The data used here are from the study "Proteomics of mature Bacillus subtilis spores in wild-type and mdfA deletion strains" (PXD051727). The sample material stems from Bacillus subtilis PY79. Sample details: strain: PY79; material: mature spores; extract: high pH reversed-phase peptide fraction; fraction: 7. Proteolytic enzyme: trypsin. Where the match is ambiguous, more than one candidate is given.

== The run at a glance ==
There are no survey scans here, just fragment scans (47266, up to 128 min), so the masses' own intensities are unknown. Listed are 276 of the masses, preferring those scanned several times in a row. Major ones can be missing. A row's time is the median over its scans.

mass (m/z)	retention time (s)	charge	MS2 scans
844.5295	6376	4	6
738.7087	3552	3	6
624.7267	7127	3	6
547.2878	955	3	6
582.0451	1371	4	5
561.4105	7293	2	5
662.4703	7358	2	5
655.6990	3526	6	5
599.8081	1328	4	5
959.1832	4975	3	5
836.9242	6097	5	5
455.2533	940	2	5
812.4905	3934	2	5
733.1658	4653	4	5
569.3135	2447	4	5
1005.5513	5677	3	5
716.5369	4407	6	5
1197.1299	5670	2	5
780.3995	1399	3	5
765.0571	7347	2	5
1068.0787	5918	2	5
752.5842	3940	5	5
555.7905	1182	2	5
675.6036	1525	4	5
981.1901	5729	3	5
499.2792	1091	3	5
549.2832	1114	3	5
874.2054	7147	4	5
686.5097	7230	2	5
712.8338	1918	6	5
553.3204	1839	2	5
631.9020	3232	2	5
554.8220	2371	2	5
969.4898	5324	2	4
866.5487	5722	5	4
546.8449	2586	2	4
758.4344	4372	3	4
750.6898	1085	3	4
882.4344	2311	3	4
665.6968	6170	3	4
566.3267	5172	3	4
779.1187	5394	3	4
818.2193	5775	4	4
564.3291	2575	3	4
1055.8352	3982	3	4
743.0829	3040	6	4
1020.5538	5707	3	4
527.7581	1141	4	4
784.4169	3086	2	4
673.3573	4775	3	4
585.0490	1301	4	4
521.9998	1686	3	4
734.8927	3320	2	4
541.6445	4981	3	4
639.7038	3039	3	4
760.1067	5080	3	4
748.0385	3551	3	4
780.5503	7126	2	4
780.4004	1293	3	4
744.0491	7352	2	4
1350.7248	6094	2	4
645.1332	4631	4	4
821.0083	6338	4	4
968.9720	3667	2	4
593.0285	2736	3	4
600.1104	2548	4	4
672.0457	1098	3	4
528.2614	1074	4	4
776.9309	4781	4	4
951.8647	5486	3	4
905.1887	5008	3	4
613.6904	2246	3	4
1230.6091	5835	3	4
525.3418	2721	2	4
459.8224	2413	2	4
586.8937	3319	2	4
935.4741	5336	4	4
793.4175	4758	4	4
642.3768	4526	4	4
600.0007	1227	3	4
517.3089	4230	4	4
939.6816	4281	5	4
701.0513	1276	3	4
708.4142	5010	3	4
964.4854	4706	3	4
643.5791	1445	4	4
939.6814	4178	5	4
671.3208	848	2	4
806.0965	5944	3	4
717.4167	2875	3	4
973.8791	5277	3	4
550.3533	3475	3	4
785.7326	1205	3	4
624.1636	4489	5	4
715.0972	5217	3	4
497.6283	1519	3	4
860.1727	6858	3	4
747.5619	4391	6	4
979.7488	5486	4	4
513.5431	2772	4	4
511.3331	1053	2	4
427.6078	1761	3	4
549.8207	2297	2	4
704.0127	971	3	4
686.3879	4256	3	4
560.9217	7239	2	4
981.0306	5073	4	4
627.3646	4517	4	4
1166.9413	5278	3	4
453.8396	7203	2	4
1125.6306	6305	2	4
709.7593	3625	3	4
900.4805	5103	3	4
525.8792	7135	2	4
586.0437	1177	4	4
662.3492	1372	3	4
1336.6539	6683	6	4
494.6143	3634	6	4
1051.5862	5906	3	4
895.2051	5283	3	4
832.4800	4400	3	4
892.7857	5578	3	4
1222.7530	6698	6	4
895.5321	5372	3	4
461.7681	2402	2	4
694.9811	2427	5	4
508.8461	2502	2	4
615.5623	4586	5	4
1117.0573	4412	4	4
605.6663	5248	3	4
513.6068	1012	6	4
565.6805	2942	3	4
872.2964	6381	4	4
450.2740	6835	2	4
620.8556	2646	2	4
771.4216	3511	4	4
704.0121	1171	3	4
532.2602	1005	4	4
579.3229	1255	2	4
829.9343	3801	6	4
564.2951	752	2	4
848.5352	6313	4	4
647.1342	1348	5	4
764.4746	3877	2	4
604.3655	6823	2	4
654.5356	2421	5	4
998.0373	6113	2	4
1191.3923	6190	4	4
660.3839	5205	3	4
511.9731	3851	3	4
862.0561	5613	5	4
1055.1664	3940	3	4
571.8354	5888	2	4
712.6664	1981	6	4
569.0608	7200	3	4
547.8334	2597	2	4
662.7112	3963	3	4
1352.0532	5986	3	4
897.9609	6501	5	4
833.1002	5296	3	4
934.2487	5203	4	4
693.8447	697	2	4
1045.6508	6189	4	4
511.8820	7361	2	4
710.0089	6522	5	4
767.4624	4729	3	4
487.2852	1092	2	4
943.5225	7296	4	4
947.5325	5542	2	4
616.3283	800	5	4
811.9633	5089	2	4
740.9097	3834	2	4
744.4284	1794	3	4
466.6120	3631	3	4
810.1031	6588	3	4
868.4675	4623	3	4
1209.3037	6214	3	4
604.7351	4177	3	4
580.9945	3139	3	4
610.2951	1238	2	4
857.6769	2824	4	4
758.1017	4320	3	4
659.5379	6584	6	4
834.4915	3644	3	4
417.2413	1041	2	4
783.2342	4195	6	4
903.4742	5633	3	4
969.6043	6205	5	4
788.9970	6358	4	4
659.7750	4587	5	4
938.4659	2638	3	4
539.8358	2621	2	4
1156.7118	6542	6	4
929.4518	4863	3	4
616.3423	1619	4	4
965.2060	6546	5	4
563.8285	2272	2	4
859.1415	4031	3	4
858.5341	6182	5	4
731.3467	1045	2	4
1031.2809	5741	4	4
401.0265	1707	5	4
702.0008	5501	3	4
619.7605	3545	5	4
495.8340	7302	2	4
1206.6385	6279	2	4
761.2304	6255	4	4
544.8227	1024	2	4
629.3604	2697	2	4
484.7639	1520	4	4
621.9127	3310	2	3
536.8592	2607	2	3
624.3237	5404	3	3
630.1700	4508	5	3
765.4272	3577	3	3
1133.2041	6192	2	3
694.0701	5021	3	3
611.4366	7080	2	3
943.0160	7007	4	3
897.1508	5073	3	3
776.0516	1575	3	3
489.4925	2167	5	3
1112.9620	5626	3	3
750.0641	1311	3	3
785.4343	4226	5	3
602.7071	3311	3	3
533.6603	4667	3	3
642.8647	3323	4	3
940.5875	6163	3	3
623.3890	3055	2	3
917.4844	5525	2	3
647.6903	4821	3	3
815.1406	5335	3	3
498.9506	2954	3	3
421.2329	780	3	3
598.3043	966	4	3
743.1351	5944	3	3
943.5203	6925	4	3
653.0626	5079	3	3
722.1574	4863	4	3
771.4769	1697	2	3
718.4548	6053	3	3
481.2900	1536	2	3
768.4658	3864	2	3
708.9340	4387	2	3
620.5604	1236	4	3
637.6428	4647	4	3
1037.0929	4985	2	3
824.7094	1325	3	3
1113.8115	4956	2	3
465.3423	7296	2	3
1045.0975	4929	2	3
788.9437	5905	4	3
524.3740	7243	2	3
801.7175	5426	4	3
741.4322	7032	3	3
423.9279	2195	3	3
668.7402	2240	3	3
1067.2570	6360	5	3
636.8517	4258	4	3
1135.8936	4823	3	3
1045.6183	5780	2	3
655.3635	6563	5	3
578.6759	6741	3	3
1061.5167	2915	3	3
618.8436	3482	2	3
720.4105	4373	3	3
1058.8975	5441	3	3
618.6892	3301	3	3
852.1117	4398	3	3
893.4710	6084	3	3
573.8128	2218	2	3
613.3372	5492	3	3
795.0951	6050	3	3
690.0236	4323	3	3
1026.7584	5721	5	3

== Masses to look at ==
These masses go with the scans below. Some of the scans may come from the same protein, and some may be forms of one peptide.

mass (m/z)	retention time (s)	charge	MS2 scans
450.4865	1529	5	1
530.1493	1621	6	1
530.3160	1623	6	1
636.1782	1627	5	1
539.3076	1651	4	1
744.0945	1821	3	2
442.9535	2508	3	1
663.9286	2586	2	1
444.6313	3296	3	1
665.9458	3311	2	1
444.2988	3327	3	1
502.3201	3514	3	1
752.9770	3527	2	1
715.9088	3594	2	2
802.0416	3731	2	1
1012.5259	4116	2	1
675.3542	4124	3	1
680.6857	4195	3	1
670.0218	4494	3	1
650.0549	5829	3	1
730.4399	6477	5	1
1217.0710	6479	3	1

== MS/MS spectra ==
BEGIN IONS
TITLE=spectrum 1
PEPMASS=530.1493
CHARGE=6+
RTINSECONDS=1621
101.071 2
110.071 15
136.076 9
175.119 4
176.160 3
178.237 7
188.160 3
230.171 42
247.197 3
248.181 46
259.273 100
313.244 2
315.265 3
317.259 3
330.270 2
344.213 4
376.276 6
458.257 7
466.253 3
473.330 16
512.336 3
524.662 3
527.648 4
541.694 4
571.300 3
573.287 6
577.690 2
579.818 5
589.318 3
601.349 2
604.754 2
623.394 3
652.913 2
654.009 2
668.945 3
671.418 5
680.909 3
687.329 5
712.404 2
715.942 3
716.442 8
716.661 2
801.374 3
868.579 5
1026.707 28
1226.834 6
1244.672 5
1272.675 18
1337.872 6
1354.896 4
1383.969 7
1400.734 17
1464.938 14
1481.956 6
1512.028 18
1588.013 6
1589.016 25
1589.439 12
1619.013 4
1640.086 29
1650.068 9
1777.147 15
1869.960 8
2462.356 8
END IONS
Peak assignments: 376.276 y1 | 473.330 y2 | 1026.707 y5 | 1383.969 y6 | 1512.028 y7 | 1640.086 y8 | 1777.147 y9 | 344.213 b1 | 458.257 b2 | 101.071 Imm-Q | 110.071 Imm-H | 230.171 cleaved tag
Candidate: (tmt)-NNNNNK(tmt)NQHQQK(tmt)PVK(tmt)PK(tmt), probability 0.90
From: Translation initiation factor IF-2 (infB, P17889)

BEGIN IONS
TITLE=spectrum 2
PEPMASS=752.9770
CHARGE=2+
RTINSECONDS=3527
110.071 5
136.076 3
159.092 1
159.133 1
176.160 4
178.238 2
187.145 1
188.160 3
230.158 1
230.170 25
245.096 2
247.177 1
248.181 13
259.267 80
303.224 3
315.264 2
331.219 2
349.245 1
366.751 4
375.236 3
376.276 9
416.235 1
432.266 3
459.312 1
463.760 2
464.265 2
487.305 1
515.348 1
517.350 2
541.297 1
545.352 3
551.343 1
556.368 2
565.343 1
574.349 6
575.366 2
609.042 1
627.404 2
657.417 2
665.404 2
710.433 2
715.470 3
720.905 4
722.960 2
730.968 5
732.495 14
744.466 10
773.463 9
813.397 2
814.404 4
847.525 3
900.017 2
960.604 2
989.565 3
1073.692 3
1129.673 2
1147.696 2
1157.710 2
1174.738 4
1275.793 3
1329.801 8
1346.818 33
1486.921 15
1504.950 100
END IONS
Peak assignments: 376.276 y1 | 732.495 y4 | 366.751 y4++ | 847.525 y5 | 960.604 y6 | 1073.692 y7 | 1174.738 y8 | 331.219 b1 | 432.266 b2 | 545.352 b3 | 773.463 b5 | 1129.673 b8 | 565.343 b8++ | 515.348 y2-NH3 | 715.470 y4-NH3 | 1157.710 y8-NH3 | 303.224 a1 | 517.350 a3 | 744.466 p-NH3++ | 1504.950 p | 230.170 cleaved tag
Candidate: (tmt)-TTLLDSIRK(tmt), probability 0.99
From: Translation initiation factor IF-2 (infB, P17889)

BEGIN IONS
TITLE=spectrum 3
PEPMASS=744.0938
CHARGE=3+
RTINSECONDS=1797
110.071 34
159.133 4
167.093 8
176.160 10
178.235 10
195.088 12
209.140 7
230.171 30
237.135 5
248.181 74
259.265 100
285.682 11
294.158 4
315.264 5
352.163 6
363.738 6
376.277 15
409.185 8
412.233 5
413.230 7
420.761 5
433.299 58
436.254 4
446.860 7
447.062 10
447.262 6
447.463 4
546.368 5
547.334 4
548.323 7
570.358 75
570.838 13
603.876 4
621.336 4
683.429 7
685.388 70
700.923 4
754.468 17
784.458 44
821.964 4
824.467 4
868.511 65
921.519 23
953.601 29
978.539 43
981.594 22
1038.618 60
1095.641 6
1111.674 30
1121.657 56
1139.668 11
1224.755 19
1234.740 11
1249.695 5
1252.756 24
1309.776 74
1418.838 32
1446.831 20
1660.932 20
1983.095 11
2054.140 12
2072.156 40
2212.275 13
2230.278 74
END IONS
Peak assignments: 376.277 y1 | 433.299 y2 | 570.358 y3 | 285.682 y3++ | 685.388 y4 | 784.458 y5 | 921.519 y6 | 978.539 y7 | 1252.756 b9 | 1309.776 b10 | 1446.831 b11 | 1660.932 b13 | 1234.740 b9-H2O | 821.964 b13-H2O++ | 315.264 a1 | 294.158 internal GHV | 352.163 internal HVD | 409.185 internal GHVD | 110.071 Imm-H | 230.171 cleaved tag
Candidate: (tmt)-IRPPVVTIM(ox)GHVDHGK(tmt), probability 0.40
From: Translation initiation factor IF-2 (infB, P17889), if the peptide is right

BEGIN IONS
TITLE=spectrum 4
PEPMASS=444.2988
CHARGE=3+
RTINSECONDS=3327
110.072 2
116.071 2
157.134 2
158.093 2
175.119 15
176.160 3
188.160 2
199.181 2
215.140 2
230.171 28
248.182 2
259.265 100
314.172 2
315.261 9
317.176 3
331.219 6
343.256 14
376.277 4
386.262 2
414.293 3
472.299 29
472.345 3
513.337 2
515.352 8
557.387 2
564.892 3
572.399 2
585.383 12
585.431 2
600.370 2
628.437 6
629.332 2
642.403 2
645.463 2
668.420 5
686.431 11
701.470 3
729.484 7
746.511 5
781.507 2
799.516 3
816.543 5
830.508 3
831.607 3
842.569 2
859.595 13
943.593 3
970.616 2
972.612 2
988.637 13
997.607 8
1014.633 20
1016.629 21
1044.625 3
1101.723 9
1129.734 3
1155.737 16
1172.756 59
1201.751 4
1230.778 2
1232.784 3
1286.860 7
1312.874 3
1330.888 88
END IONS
Peak assignments: 175.119 y1 | 645.463 y3 | 746.511 y4 | 859.595 y5 | 988.637 y6 | 343.256 b1 | 472.299 b2 | 585.383 b3 | 686.431 b4 | 799.516 b5 | 158.093 y1-NH3 | 515.352 y2-NH3 | 628.437 y3-NH3 | 729.484 y4-NH3 | 842.569 y5-NH3 | 668.420 b4-H2O | 781.507 b5-H2O | 315.261 a1 | 557.387 a3 | 1330.888 p | 572.399 internal TLK(tmt) | 230.171 cleaved tag
Candidate: (tmt)-LEITLK(tmt)R, probability 0.99
From: Large ribosomal subunit protein uL30 (rpmD, P19947)

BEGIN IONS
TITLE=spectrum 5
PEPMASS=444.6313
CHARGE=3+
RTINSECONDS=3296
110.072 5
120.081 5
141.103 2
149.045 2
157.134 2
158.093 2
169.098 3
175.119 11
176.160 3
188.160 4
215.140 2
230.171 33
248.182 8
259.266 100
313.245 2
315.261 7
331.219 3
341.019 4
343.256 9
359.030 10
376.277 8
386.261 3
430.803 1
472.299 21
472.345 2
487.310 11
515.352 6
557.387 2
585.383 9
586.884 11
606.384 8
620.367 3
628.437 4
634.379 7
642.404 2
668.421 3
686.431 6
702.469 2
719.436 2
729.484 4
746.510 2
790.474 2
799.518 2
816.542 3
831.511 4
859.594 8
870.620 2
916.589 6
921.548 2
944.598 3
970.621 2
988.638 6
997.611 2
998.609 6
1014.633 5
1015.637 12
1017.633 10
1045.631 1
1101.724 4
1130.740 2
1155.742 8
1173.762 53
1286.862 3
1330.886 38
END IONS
Peak assignments: 175.119 y1 | 746.510 y4 | 859.594 y5 | 988.638 y6 | 343.256 b1 | 472.299 b2 | 585.383 b3 | 686.431 b4 | 799.518 b5 | 158.093 y1-NH3 | 515.352 y2-NH3 | 628.437 y3-NH3 | 729.484 y4-NH3 | 970.621 y6-H2O | 668.421 b4-H2O | 315.261 a1 | 557.387 a3 | 1330.886 p | 230.171 cleaved tag
Candidate: (tmt)-LEITLK(tmt)R picked at isotope +1, probability 0.99
From: Large ribosomal subunit protein uL30 (rpmD, P19947)

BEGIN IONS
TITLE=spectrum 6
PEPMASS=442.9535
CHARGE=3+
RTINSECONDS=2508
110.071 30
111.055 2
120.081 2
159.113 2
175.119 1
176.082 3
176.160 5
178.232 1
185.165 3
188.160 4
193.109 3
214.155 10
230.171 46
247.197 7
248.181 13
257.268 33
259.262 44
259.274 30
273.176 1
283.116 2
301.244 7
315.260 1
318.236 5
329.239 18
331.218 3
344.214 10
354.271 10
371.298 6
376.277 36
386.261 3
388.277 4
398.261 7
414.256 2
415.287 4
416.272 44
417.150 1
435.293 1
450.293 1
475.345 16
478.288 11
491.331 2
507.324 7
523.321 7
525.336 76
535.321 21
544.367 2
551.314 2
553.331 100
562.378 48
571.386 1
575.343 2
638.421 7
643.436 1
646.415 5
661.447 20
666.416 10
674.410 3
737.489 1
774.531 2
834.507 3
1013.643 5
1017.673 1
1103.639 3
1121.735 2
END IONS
Peak assignments: 376.277 y1 | 475.345 y2 | 562.378 y3 | 661.447 y4 | 774.531 y5 | 329.239 b1 | 416.272 b2 | 553.331 b3 | 666.416 b4 | 544.367 y3-H2O | 273.176 y3-NH3++ | 643.436 y4-H2O | 398.261 b2-H2O | 535.321 b3-H2O | 834.507 b6-H2O | 301.244 a1 | 388.277 a2 | 525.336 a3 | 638.421 a4 | 110.071 Imm-H | 230.171 cleaved tag
Candidate: (tmt)-VSHLVSVK(tmt), probability 0.99
From: Large ribosomal subunit protein uL30 (rpmD, P19947)

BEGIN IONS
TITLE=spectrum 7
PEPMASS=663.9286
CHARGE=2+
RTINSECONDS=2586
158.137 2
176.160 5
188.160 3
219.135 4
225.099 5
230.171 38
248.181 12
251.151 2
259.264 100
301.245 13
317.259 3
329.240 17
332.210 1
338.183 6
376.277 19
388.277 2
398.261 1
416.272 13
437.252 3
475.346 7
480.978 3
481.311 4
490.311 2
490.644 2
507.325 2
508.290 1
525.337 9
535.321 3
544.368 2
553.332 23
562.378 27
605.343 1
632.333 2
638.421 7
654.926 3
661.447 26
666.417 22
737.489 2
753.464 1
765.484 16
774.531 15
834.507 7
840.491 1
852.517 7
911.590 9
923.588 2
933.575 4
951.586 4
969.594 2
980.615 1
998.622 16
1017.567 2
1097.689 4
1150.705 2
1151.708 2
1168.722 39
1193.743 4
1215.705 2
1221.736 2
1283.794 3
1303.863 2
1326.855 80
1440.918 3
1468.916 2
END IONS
Same neutral mass as scan 6, at another charge. The peaks in common include that scan's b2, b3, b4, y1, y2, y3, y4 and y5.
Peak assignments: 376.277 y1 | 475.346 y2 | 562.378 y3 | 661.447 y4 | 774.531 y5 | 911.590 y6 | 998.622 y7 | 329.240 b1 | 416.272 b2 | 553.332 b3 | 666.417 b4 | 765.484 b5 | 852.517 b6 | 951.586 b7 | 544.368 y3-H2O | 980.615 y7-H2O | 398.261 b2-H2O | 535.321 b3-H2O | 834.507 b6-H2O | 933.575 b7-H2O | 301.245 a1 | 388.277 a2 | 525.337 a3 | 638.421 a4 | 737.489 a5 | 923.588 a7 | 654.926 p-H2O++ | 1326.855 p | 225.099 internal SH | 251.151 internal HL | 338.183 internal SHL | 437.252 internal SHLV | 230.171 cleaved tag
Candidate: (tmt)-VSHLVSVK(tmt), probability 0.99
From: Large ribosomal subunit protein uL30 (rpmD, P19947)

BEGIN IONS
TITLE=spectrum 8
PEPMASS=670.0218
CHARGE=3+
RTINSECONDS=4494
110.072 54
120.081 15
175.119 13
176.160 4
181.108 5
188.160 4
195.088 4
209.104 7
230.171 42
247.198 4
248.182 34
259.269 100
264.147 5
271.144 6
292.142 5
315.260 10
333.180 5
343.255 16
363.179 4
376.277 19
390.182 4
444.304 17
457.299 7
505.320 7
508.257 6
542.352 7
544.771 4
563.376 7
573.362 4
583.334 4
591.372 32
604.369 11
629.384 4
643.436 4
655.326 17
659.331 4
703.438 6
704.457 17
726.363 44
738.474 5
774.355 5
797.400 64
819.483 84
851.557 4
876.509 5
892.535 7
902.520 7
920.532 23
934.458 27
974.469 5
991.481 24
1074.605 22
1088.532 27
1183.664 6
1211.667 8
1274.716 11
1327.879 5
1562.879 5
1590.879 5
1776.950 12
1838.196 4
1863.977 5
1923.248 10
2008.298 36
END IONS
Peak assignments: 175.119 y1 | 508.257 y4 | 655.326 y5 | 726.363 y6 | 797.400 y7 | 934.458 y8 | 991.481 y9 | 1088.532 y10 | 544.771 y10++ | 343.255 b1 | 444.304 b2 | 591.372 b3 | 704.457 b4 | 819.483 b5 | 920.532 b6 | 1074.605 b8 | 1211.667 b9 | 390.182 y3-NH3 | 573.362 b3-H2O | 902.520 b6-H2O | 315.260 a1 | 563.376 a3 | 892.535 a6 | 1183.664 a9 | 181.108 internal HA-CO | 195.088 internal GH | 209.104 internal HA | 292.142 internal PGH | 363.179 internal PGHA | 110.072 Imm-H | 120.081 Imm-F | 230.171 cleaved tag
Candidate: (tmt)-ITFLDTPGHAAFTTMR, probability 0.99
From: Translation initiation factor IF-2 (infB, P17889)

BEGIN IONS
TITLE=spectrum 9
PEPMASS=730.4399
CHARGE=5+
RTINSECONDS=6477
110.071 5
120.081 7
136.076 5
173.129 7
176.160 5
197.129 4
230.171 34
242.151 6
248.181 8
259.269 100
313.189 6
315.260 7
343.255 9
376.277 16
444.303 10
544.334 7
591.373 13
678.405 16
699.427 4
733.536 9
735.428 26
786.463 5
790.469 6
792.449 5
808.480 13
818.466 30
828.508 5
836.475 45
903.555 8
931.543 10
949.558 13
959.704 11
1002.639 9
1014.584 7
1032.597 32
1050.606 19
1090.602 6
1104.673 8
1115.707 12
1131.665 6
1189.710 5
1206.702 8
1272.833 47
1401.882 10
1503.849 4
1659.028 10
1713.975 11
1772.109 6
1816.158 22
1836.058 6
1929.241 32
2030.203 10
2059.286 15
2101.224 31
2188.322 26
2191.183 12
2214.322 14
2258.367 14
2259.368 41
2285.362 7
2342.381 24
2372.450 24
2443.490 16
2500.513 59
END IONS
Peak assignments: 376.277 y1 | 733.536 y2 | 959.704 y4 | 1272.833 y7 | 1401.882 y8 | 1816.158 y10 | 1929.241 y11 | 2258.367 y14 | 343.255 b1 | 444.303 b2 | 591.373 b3 | 678.405 b4 | 735.428 b5 | 836.475 b6 | 949.558 b7 | 1050.606 b8 | 1206.702 b10 | 818.466 b6-H2O | 931.543 b7-H2O | 1032.597 b8-H2O | 1131.665 b9-H2O | 315.260 a1 | 808.480 a6 | 242.151 internal GAL | 313.189 internal GALA | 544.334 internal GK(tmt)E | 120.081 Imm-F | 230.171 cleaved tag
Candidate: (tmt)-ITFSGTLTVGALAEELGK(tmt)EPSELIK(tmt)K(tmt), probability 0.50; or (tmt)-ITFSGTLTVGALAEELGK(tmt)EPSEIIK(tmt)K(tmt), probability 0.50
From: Translation initiation factor IF-2 (infB, P17889)

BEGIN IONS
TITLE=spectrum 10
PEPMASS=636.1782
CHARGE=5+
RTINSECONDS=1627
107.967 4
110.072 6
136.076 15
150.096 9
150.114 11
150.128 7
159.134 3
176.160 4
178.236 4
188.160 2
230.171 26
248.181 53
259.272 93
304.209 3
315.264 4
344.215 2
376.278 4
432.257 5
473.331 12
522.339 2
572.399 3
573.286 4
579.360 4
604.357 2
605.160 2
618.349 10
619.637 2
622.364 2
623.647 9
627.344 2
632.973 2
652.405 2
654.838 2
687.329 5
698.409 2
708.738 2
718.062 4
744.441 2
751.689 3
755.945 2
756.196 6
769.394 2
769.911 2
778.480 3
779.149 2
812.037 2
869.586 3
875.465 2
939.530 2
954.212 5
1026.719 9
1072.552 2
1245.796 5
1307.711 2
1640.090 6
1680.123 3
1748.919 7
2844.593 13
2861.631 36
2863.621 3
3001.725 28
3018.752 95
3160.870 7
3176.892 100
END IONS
Peak assignments: 376.278 y1 | 473.331 y2 | 1026.719 y5 | 1640.090 y8 | 344.215 b1 | 573.286 b3 | 687.329 b4 | 769.394 b9++ | 812.037 y8-NH3++ | 3176.892 p | 110.072 Imm-H | 230.171 cleaved tag
Candidate: (tmt)-NNN(deam)NNK(tmt)NQHQQK(tmt)PVK(tmt)PK(tmt), probability 0.45; or (tmt)-NN(deam)NNNK(tmt)NQHQQK(tmt)PVK(tmt)PK(tmt), probability 0.40
From: Translation initiation factor IF-2 (infB, P17889)

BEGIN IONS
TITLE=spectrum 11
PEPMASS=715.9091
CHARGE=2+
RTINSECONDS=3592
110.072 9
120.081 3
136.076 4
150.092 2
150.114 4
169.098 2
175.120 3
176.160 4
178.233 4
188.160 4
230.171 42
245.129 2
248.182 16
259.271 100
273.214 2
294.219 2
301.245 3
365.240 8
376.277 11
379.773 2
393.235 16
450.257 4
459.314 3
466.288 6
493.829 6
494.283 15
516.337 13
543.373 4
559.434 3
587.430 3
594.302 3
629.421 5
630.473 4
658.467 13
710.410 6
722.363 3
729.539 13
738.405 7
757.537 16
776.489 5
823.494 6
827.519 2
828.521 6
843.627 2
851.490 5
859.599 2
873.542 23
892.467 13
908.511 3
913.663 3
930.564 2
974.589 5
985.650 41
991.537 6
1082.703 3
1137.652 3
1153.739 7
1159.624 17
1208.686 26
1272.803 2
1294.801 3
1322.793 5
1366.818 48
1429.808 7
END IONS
Peak assignments: 376.277 y1 | 393.235 b1 | 494.283 b2 | 738.405 b4 | 851.490 b5 | 908.511 b6 | 459.314 y2-CH4SO | 516.337 y3-CH4SO | 629.421 y4-CH4SO | 776.489 y5-CH4SO | 873.542 y6-CH4SO | 974.589 y7-CH4SO | 365.240 a1 | 466.288 a2 | 710.410 a4 | 823.494 a5 | 120.081 Imm-F | 136.076 Imm-Y | 230.171 cleaved tag
Candidate: (tmt)-YTPFIGM(ox)K(tmt), probability 0.90
From: Putative acetyltransferase YvoF (yvoF, O34993)

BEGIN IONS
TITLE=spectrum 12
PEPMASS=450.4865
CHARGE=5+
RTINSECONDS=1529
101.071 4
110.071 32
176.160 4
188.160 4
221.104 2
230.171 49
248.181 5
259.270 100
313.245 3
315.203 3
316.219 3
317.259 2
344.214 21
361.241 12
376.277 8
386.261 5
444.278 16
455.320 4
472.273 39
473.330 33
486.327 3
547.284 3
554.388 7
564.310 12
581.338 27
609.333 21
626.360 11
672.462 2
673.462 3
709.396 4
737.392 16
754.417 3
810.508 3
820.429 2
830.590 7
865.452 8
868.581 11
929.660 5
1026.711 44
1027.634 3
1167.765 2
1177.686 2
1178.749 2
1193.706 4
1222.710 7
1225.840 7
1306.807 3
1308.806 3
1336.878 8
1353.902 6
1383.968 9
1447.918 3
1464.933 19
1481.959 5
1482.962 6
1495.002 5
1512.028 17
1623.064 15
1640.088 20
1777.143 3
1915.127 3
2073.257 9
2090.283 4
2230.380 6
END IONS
Against scan 1, this peptide measures about 927.46 Da lighter. Recurring here: scan 1's b1, y1, y2, y5, y6, y7, y8 and y9.
Peak assignments: 376.277 y1 | 473.330 y2 | 830.590 y3 | 929.660 y4 | 1026.711 y5 | 1383.968 y6 | 1512.028 y7 | 1640.088 y8 | 1777.143 y9 | 344.214 b1 | 472.273 b2 | 609.333 b3 | 737.392 b4 | 865.452 b5 | 1222.710 b6 | 455.320 y2-H2O | 1495.002 y7-NH3 | 1623.064 y8-NH3 | 316.219 a1 | 444.278 a2 | 581.338 a3 | 709.396 a4 | 486.327 internal QK(tmt) | 554.388 internal K(tmt)PV | 101.071 Imm-Q | 110.071 Imm-H | 230.171 cleaved tag
Candidate: (tmt)-NQHQQK(tmt)PVK(tmt)PK(tmt), probability 0.99
From: Translation initiation factor IF-2 (infB, P17889)

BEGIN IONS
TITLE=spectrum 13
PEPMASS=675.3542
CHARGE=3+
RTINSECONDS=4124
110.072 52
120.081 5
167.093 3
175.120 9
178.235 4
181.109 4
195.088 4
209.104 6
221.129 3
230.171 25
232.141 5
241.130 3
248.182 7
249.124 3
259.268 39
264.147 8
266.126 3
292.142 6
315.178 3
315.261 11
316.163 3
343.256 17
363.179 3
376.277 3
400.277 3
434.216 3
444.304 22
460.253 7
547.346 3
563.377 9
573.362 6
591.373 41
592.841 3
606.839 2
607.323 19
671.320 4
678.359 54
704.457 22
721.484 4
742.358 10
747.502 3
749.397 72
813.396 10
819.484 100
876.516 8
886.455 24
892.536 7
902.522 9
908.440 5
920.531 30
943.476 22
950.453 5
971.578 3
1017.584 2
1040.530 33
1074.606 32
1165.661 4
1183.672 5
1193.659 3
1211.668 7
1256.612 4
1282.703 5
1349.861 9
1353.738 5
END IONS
Relative to scan 8, the neutral mass is about 16.00 Da heavier. The peaks in common include that scan's b2, b3, b4, b5, b6, b8, b9 and y1. Moved by the same mass: scan 8's y5 to 671.320, y6 to 742.358, y7 to 813.396, y8 to 950.453.
Peak assignments: 175.120 y1 | 671.320 y5 | 742.358 y6 | 813.396 y7 | 950.453 y8 | 343.256 b1 | 444.304 b2 | 591.373 b3 | 704.457 b4 | 819.484 b5 | 920.531 b6 | 1017.584 b7 | 1074.606 b8 | 1211.668 b9 | 1282.703 b10 | 1353.738 b11 | 460.253 y4-CH4SO | 607.323 y5-CH4SO | 678.359 y6-CH4SO | 749.397 y7-CH4SO | 886.455 y8-CH4SO | 943.476 y9-CH4SO | 1040.530 y10-CH4SO | 1256.612 y12-CH4SO | 573.362 b3-H2O | 902.522 b6-H2O | 1193.659 b9-H2O | 315.261 a1 | 563.377 a3 | 892.536 a6 | 1183.672 a9 | 167.093 internal GH-CO | 181.109 internal HA-CO | 195.088 internal GH | 209.104 internal HA | 221.129 internal TF-CO | 249.124 internal TF | 266.126 internal GHA | 292.142 internal PGH | 363.179 internal PGHA | 434.216 internal PGHAA | 110.072 Imm-H | 120.081 Imm-F | 230.171 cleaved tag
Candidate: (tmt)-ITFLDTPGHAAFTTM(ox)R, probability 0.99
From: Translation initiation factor IF-2 (infB, P17889)

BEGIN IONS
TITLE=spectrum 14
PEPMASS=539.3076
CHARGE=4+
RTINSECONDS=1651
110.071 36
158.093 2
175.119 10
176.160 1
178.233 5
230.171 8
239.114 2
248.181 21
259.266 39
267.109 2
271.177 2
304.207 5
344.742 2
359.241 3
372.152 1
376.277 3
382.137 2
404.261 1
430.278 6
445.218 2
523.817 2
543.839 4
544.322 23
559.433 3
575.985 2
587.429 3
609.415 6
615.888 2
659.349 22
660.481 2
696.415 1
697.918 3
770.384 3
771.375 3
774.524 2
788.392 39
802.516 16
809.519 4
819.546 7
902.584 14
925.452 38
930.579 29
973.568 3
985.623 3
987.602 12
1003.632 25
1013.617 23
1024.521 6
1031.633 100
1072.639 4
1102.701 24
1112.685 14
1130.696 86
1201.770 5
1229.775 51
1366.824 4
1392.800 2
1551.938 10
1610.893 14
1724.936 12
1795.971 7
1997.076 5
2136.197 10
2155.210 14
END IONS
Peak assignments: 175.119 y1 | 359.241 y3 | 430.278 y4 | 544.322 y5 | 659.349 y6 | 788.392 y7 | 925.452 y8 | 1024.521 y9 | 587.429 b1 | 344.742 b2++ | 802.516 b3 | 930.579 b4 | 1031.633 b5 | 1130.696 b6 | 1229.775 b7 | 1366.824 b8 | 1610.893 b10 | 1724.936 b11 | 1795.971 b12 | 158.093 y1-NH3 | 271.177 y2-NH3 | 770.384 y7-H2O | 1013.617 b5-H2O | 1112.685 b6-H2O | 559.433 a1 | 660.481 a2 | 774.524 a3 | 902.584 a4 | 1003.632 a5 | 1102.701 a6 | 1201.770 a7 | 239.114 internal HE-CO | 267.109 internal HE | 372.152 internal DNAA | 382.137 internal HED | 110.071 Imm-H | 230.171 cleaved tag
Candidate: (tmt)-K(tmt)TNQTVVHEDNAAIR, probability 0.99
From: Large ribosomal subunit protein uL30 (rpmD, P19947)

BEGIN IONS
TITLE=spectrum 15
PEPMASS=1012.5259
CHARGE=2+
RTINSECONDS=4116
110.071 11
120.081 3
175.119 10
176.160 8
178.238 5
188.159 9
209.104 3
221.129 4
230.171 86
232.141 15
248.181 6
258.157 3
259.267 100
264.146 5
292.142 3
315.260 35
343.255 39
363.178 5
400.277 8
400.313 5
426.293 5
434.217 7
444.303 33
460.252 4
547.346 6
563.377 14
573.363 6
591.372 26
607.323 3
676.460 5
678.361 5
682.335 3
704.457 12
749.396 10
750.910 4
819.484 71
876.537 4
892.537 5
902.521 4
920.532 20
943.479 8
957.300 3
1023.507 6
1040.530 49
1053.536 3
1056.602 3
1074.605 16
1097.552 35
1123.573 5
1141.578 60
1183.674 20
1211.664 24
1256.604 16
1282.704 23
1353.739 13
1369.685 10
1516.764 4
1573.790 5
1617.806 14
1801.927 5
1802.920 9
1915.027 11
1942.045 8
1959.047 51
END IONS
The same neutral mass as scan 13, at another charge and at about the same time. Recurring here: scan 13's b4, b5, b6, b8, b9, b10, b11 and y1.
Peak assignments: 175.119 y1 | 343.255 b1 | 444.303 b2 | 591.372 b3 | 704.457 b4 | 819.484 b5 | 920.532 b6 | 1074.605 b8 | 1211.664 b9 | 1282.704 b10 | 1353.739 b11 | 750.910 b12++ | 258.157 y2-CH4SO | 460.252 y4-CH4SO | 607.323 y5-CH4SO | 678.361 y6-CH4SO | 749.396 y7-CH4SO | 943.479 y9-CH4SO | 1040.530 y10-CH4SO | 1141.578 y11-CH4SO | 1256.604 y12-CH4SO | 1369.685 y13-CH4SO | 1516.764 y14-CH4SO | 1617.806 y15-CH4SO | 426.293 b2-H2O | 573.363 b3-H2O | 902.521 b6-H2O | 1056.602 b8-H2O | 315.260 a1 | 563.377 a3 | 676.460 a4 | 892.537 a6 | 1183.674 a9 | 292.142 internal PGH | 363.178 internal PGHA | 434.217 internal PGHAA | 110.071 Imm-H | 120.081 Imm-F | 230.171 cleaved tag
Candidate: (tmt)-ITFLDTPGHAAFTTM(ox)R, probability 0.99
From: Translation initiation factor IF-2 (infB, P17889)

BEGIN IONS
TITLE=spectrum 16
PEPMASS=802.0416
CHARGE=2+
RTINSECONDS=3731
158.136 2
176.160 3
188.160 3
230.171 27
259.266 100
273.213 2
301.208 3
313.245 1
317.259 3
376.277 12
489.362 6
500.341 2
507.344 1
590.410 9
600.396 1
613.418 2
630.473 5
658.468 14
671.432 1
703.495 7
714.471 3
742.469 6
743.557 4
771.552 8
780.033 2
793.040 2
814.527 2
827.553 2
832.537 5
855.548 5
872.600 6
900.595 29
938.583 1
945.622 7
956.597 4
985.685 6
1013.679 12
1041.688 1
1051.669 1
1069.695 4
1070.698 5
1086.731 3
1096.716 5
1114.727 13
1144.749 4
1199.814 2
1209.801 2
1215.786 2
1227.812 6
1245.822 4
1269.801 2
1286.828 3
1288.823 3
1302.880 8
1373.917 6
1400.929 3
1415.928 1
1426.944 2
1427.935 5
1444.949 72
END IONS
Peak assignments: 376.277 y1 | 489.362 y2 | 590.410 y3 | 703.495 y4 | 832.537 y5 | 945.622 y6 | 1302.880 y7 | 301.208 b1 | 658.468 b2 | 771.552 b3 | 900.595 b4 | 1013.679 b5 | 507.344 b5++ | 1114.727 b6 | 1227.812 b7 | 814.527 y5-H2O | 1096.716 b6-H2O | 1209.801 b7-H2O | 273.213 a1 | 630.473 a2 | 743.557 a3 | 872.600 a4 | 985.685 a5 | 1086.731 a6 | 1199.814 a7 | 793.040 p-H2O++ | 600.396 internal K(tmt)LE | 230.171 cleaved tag
Candidate: (tmt)-AK(tmt)LEITLK(tmt), probability 0.99
From: Large ribosomal subunit protein uL30 (rpmD, P19947)

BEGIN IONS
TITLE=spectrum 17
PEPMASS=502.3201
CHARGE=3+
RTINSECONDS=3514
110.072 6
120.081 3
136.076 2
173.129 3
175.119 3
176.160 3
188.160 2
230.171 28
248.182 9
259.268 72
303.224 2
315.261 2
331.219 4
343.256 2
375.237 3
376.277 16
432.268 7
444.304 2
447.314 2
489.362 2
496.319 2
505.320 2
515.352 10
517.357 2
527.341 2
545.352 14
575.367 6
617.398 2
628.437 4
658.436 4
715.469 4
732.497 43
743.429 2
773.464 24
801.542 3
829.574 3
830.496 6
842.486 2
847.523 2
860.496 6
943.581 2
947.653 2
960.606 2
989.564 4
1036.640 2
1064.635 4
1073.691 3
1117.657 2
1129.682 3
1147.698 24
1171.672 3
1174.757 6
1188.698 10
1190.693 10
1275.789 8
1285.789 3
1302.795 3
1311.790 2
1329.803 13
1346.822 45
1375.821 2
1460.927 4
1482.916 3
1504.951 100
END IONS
The same neutral mass as scan 2, in a different charge state and at about the same time. Recurring here: that scan's b3, b5, b8, y1, y4, y5, y6 and y7.
Peak assignments: 376.277 y1 | 732.497 y4 | 847.523 y5 | 960.606 y6 | 1073.691 y7 | 331.219 b1 | 432.268 b2 | 545.352 b3 | 658.436 b4 | 773.464 b5 | 860.496 b6 | 1129.682 b8 | 515.352 y2-NH3 | 628.437 y3-NH3 | 715.469 y4-NH3 | 830.496 y5-NH3 | 943.581 y6-NH3 | 527.341 b3-H2O | 842.486 b6-H2O | 303.224 a1 | 517.357 a3 | 496.319 p-H2O+++ | 1504.951 p | 230.171 cleaved tag
Candidate: (tmt)-TTLLDSIRK(tmt), probability 0.99
From: Translation initiation factor IF-2 (infB, P17889)

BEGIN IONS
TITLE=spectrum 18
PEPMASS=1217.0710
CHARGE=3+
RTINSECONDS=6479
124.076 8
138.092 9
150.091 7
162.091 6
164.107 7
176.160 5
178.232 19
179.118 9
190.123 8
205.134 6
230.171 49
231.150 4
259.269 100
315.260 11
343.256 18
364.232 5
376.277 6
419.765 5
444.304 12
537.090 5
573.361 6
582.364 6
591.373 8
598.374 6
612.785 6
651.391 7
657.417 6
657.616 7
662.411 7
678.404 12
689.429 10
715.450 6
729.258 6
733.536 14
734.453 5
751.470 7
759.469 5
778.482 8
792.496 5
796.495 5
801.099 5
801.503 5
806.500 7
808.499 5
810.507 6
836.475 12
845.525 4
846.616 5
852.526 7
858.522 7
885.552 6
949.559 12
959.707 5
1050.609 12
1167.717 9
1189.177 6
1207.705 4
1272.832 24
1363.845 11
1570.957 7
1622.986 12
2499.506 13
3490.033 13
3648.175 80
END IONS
Peak assignments: 376.277 y1 | 733.536 y2 | 846.616 y3 | 959.707 y4 | 1272.832 y7 | 2499.506 y17 | 343.256 b1 | 444.304 b2 | 591.373 b3 | 678.404 b4 | 836.475 b6 | 949.559 b7 | 1050.609 b8 | 573.361 b3-H2O | 315.260 a1 | 3648.175 p | 657.417 internal ELGK(tmt) | 230.171 cleaved tag
Candidate: (tmt)-ITFSGTLTVGALAEELGK(tmt)EPSELIK(tmt)K(tmt) picked at isotope +1, probability 0.45; or (tmt)-ITFSGTLTVGALAEELGK(tmt)EPSEIIK(tmt)K(tmt) picked at isotope +1, probability 0.45
From: Translation initiation factor IF-2 (infB, P17889)

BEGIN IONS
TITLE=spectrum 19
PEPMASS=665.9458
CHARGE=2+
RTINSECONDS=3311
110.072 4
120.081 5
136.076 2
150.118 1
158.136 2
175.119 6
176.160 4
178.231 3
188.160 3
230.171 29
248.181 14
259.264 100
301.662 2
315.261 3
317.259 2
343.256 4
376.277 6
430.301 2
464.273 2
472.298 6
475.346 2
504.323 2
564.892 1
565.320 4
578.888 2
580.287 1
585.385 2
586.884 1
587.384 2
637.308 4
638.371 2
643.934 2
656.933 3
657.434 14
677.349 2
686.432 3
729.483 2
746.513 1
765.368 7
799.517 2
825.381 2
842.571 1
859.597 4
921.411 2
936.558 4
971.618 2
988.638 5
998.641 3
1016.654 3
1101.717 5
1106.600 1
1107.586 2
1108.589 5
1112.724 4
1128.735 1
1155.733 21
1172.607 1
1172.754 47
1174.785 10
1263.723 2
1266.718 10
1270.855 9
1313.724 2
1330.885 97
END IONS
The same neutral mass as scan 4, in a different charge state and at about the same time. Recurring here: scan 4's b2, b3, b4, b5, y1, y4, y5 and y6.
Peak assignments: 175.119 y1 | 746.513 y4 | 859.597 y5 | 430.301 y5++ | 988.638 y6 | 343.256 b1 | 472.298 b2 | 585.385 b3 | 686.432 b4 | 799.517 b5 | 578.888 b6++ | 729.483 y4-NH3 | 842.571 y5-NH3 | 971.618 y6-NH3 | 315.261 a1 | 657.434 p-NH3++ | 1330.885 p | 230.171 cleaved tag
Candidate: (tmt)-LEITLK(tmt)R, probability 0.90
From: Large ribosomal subunit protein uL30 (rpmD, P19947)

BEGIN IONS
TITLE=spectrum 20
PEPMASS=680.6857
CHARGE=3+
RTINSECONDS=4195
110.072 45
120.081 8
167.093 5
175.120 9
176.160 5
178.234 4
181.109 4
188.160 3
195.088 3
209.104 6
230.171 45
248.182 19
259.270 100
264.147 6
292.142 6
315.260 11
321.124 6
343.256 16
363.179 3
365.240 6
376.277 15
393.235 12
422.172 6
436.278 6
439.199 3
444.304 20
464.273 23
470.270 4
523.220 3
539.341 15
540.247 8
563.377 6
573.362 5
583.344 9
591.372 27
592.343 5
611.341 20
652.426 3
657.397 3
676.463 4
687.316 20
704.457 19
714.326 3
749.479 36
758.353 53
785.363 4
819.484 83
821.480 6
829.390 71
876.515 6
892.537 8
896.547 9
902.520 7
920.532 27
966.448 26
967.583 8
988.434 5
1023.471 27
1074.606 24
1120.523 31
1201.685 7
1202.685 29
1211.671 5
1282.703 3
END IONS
Against scan 8, this peptide measures about 31.99 Da heavier. The peaks in common include scan 8's b2, b3, b4, b5, b6, b8, b9 and y1. Moved by the same mass: that scan's y4 to 540.247, y5 to 687.316, y6 to 758.353, y7 to 829.390, y8 to 966.448.
Peak assignments: 175.120 y1 | 439.199 y3 | 540.247 y4 | 687.316 y5 | 758.353 y6 | 829.390 y7 | 966.448 y8 | 1023.471 y9 | 1120.523 y10 | 343.256 b1 | 444.304 b2 | 591.372 b3 | 704.457 b4 | 819.484 b5 | 920.532 b6 | 1074.606 b8 | 1211.671 b9 | 1282.703 b10 | 321.124 y2-NH3 | 422.172 y3-NH3 | 523.220 y4-NH3 | 573.362 b3-H2O | 902.520 b6-H2O | 315.260 a1 | 563.377 a3 | 676.463 a4 | 892.537 a6 | 167.093 internal GH-CO | 181.109 internal HA-CO | 195.088 internal GH | 209.104 internal HA | 292.142 internal PGH | 363.179 internal PGHA | 110.072 Imm-H | 120.081 Imm-F | 230.171 cleaved tag
Candidate: (tmt)-ITFLDTPGHAAFTTM(diox)R, probability 0.90
From: Translation initiation factor IF-2 (infB, P17889)

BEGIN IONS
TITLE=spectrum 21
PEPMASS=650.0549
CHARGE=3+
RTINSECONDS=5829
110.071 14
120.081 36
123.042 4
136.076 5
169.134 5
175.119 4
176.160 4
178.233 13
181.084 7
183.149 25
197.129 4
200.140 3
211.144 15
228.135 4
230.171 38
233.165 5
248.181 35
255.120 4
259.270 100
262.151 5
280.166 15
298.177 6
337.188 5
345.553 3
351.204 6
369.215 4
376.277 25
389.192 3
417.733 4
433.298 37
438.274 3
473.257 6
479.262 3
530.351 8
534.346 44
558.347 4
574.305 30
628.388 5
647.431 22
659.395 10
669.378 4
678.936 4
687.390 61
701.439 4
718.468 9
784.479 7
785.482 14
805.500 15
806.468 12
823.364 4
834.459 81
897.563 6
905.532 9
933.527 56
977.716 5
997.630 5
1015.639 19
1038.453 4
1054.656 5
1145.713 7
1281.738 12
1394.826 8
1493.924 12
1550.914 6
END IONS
Peak assignments: 376.277 y1 | 433.298 y2 | 534.346 y3 | 647.431 y4 | 718.468 y5 | 805.500 y6 | 1015.639 y8 | 473.257 b3 | 574.305 b4 | 687.390 b5 | 834.459 b6 | 933.527 b7 | 701.439 y5-NH3 | 997.630 y8-H2O | 669.378 b5-H2O | 659.395 a5 | 806.468 a6 | 905.532 a7 | 169.134 internal VP-CO | 183.149 internal PL-CO | 197.129 internal VP | 211.144 internal PL | 280.166 internal PLS-H2O | 298.177 internal PLS | 369.215 internal PLSA | 120.081 Imm-F | 230.171 cleaved tag
Candidate: (tmt)-GGETIFVPLSALTGK(tmt), probability 0.99
From: Translation initiation factor IF-2 (infB, P17889)

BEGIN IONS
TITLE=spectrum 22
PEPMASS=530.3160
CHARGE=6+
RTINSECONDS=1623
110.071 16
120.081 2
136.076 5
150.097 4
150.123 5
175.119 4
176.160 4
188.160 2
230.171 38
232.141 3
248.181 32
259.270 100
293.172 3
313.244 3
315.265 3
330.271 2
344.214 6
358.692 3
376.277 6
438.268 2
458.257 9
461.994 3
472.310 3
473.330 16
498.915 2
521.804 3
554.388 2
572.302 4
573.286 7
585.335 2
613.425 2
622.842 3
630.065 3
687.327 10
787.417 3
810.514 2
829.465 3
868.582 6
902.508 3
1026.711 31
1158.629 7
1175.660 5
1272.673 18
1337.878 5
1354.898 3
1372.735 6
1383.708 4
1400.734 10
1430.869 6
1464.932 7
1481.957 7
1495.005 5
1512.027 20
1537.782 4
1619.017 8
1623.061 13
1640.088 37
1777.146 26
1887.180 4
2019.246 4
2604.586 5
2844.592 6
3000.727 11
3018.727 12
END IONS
Against scan 1, the neutral mass is about 1.00 Da heavier. The peaks in common include that scan's b1, b2, y1, y2, y5, y7, y8 and y9.
Peak assignments: 376.277 y1 | 473.330 y2 | 1026.711 y5 | 461.994 y6+++ | 1512.027 y7 | 1640.088 y8 | 1777.146 y9 | 2019.246 y11 | 2604.586 y14 | 344.214 b1 | 458.257 b2 | 573.286 b3 | 687.327 b4 | 1158.629 b6 | 1272.673 b7 | 1400.734 b8 | 1537.782 b9 | 1495.005 y7-NH3 | 1623.061 y8-NH3 | 1383.708 b8-NH3 | 1372.735 a8 | 472.310 internal NK(tmt) | 554.388 internal K(tmt)PV | 110.071 Imm-H | 230.171 cleaved tag
Candidate: (tmt)-NNN(deam)NNK(tmt)NQHQQK(tmt)PVK(tmt)PK(tmt), probability 0.60; or (tmt)-NNNN(deam)NK(tmt)NQHQQK(tmt)PVK(tmt)PK(tmt), probability 0.40
From: Translation initiation factor IF-2 (infB, P17889)

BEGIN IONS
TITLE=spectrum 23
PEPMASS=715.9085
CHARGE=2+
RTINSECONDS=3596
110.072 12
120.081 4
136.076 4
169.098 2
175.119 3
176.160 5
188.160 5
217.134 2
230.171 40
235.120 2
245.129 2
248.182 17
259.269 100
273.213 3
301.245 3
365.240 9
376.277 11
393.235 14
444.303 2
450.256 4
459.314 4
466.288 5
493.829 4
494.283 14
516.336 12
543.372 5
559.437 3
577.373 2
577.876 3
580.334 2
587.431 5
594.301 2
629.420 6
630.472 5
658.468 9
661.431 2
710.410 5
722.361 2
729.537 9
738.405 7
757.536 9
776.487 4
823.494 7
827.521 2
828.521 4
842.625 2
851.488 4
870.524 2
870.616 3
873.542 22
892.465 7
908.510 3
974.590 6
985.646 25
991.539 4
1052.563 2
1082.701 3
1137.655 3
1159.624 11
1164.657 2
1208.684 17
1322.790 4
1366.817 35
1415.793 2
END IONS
Same precursor as scan 11 and at about the same time. Recurring here: scan 11's b1, b2, b4, b5, b6 and y1.
Peak assignments: 376.277 y1 | 580.334 y3 | 393.235 b1 | 494.283 b2 | 738.405 b4 | 851.488 b5 | 908.510 b6 | 459.314 y2-CH4SO | 516.336 y3-CH4SO | 629.420 y4-CH4SO | 776.487 y5-CH4SO | 873.542 y6-CH4SO | 974.590 y7-CH4SO | 365.240 a1 | 466.288 a2 | 710.410 a4 | 823.494 a5 | 120.081 Imm-F | 136.076 Imm-Y | 230.171 cleaved tag
Candidate: (tmt)-YTPFIGM(ox)K(tmt), probability 0.90
From: Putative acetyltransferase YvoF (yvoF, O34993)

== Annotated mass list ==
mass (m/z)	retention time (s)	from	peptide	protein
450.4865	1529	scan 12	(tmt)-NQHQQK(tmt)PVK(tmt)PK(tmt)	infB
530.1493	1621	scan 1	(tmt)-NNNNNK(tmt)NQHQQK(tmt)PVK(tmt)PK(tmt)	infB
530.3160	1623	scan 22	(tmt)-NNN(deam)NNK(tmt)NQHQQK(tmt)PVK(tmt)PK(tmt) (site uncertain)	infB
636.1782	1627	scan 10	(tmt)-NNN(deam)NNK(tmt)NQHQQK(tmt)PVK(tmt)PK(tmt) (site uncertain)	infB
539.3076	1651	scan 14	(tmt)-K(tmt)TNQTVVHEDNAAIR	rpmD
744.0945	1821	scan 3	(tmt)-IRPPVVTIM(ox)GHVDHGK(tmt) (only a guess)	infB, if the peptide is right
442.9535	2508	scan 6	(tmt)-VSHLVSVK(tmt)	rpmD
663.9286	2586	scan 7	(tmt)-VSHLVSVK(tmt)	rpmD
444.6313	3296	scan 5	(tmt)-LEITLK(tmt)R picked at isotope +1	rpmD
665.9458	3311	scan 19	(tmt)-LEITLK(tmt)R	rpmD
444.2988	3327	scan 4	(tmt)-LEITLK(tmt)R	rpmD
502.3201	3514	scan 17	(tmt)-TTLLDSIRK(tmt)	infB
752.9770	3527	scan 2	(tmt)-TTLLDSIRK(tmt)	infB
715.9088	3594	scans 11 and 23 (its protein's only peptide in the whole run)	(tmt)-YTPFIGM(ox)K(tmt)	yvoF (rests on one peptide)
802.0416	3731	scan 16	(tmt)-AK(tmt)LEITLK(tmt)	rpmD
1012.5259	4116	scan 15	(tmt)-ITFLDTPGHAAFTTM(ox)R	infB
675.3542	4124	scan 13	(tmt)-ITFLDTPGHAAFTTM(ox)R	infB
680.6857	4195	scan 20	(tmt)-ITFLDTPGHAAFTTM(diox)R	infB
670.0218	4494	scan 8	(tmt)-ITFLDTPGHAAFTTMR	infB
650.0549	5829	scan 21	(tmt)-GGETIFVPLSALTGK(tmt)	infB
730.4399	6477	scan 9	(tmt)-ITFSGTLTVGALAEELGK(tmt)EPSELIK(tmt)K(tmt) (I or L uncertain)	infB
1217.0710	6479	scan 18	(tmt)-ITFSGTLTVGALAEELGK(tmt)EPSELIK(tmt)K(tmt) picked at isotope +1 (I or L uncertain)	infB

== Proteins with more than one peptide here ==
- Scans 1, 2, 8, 9, 10, 12, 13, 15, 17, 18, 20, 21 and 22: 6 peptides of Translation initiation factor IF-2 (infB, P17889). These scans cover residues 114-130, 137-162, 233-241, 268-283 and 353-367 of its 716 residues. Scan 3 may belong here too.
- Scans 4, 5, 6, 7, 14, 16 and 19: 4 peptides of Large ribosomal subunit protein uL30 (rpmD, P19947). These scans cover residues 2-10, 30-44 and 50-57 of its 59 residues.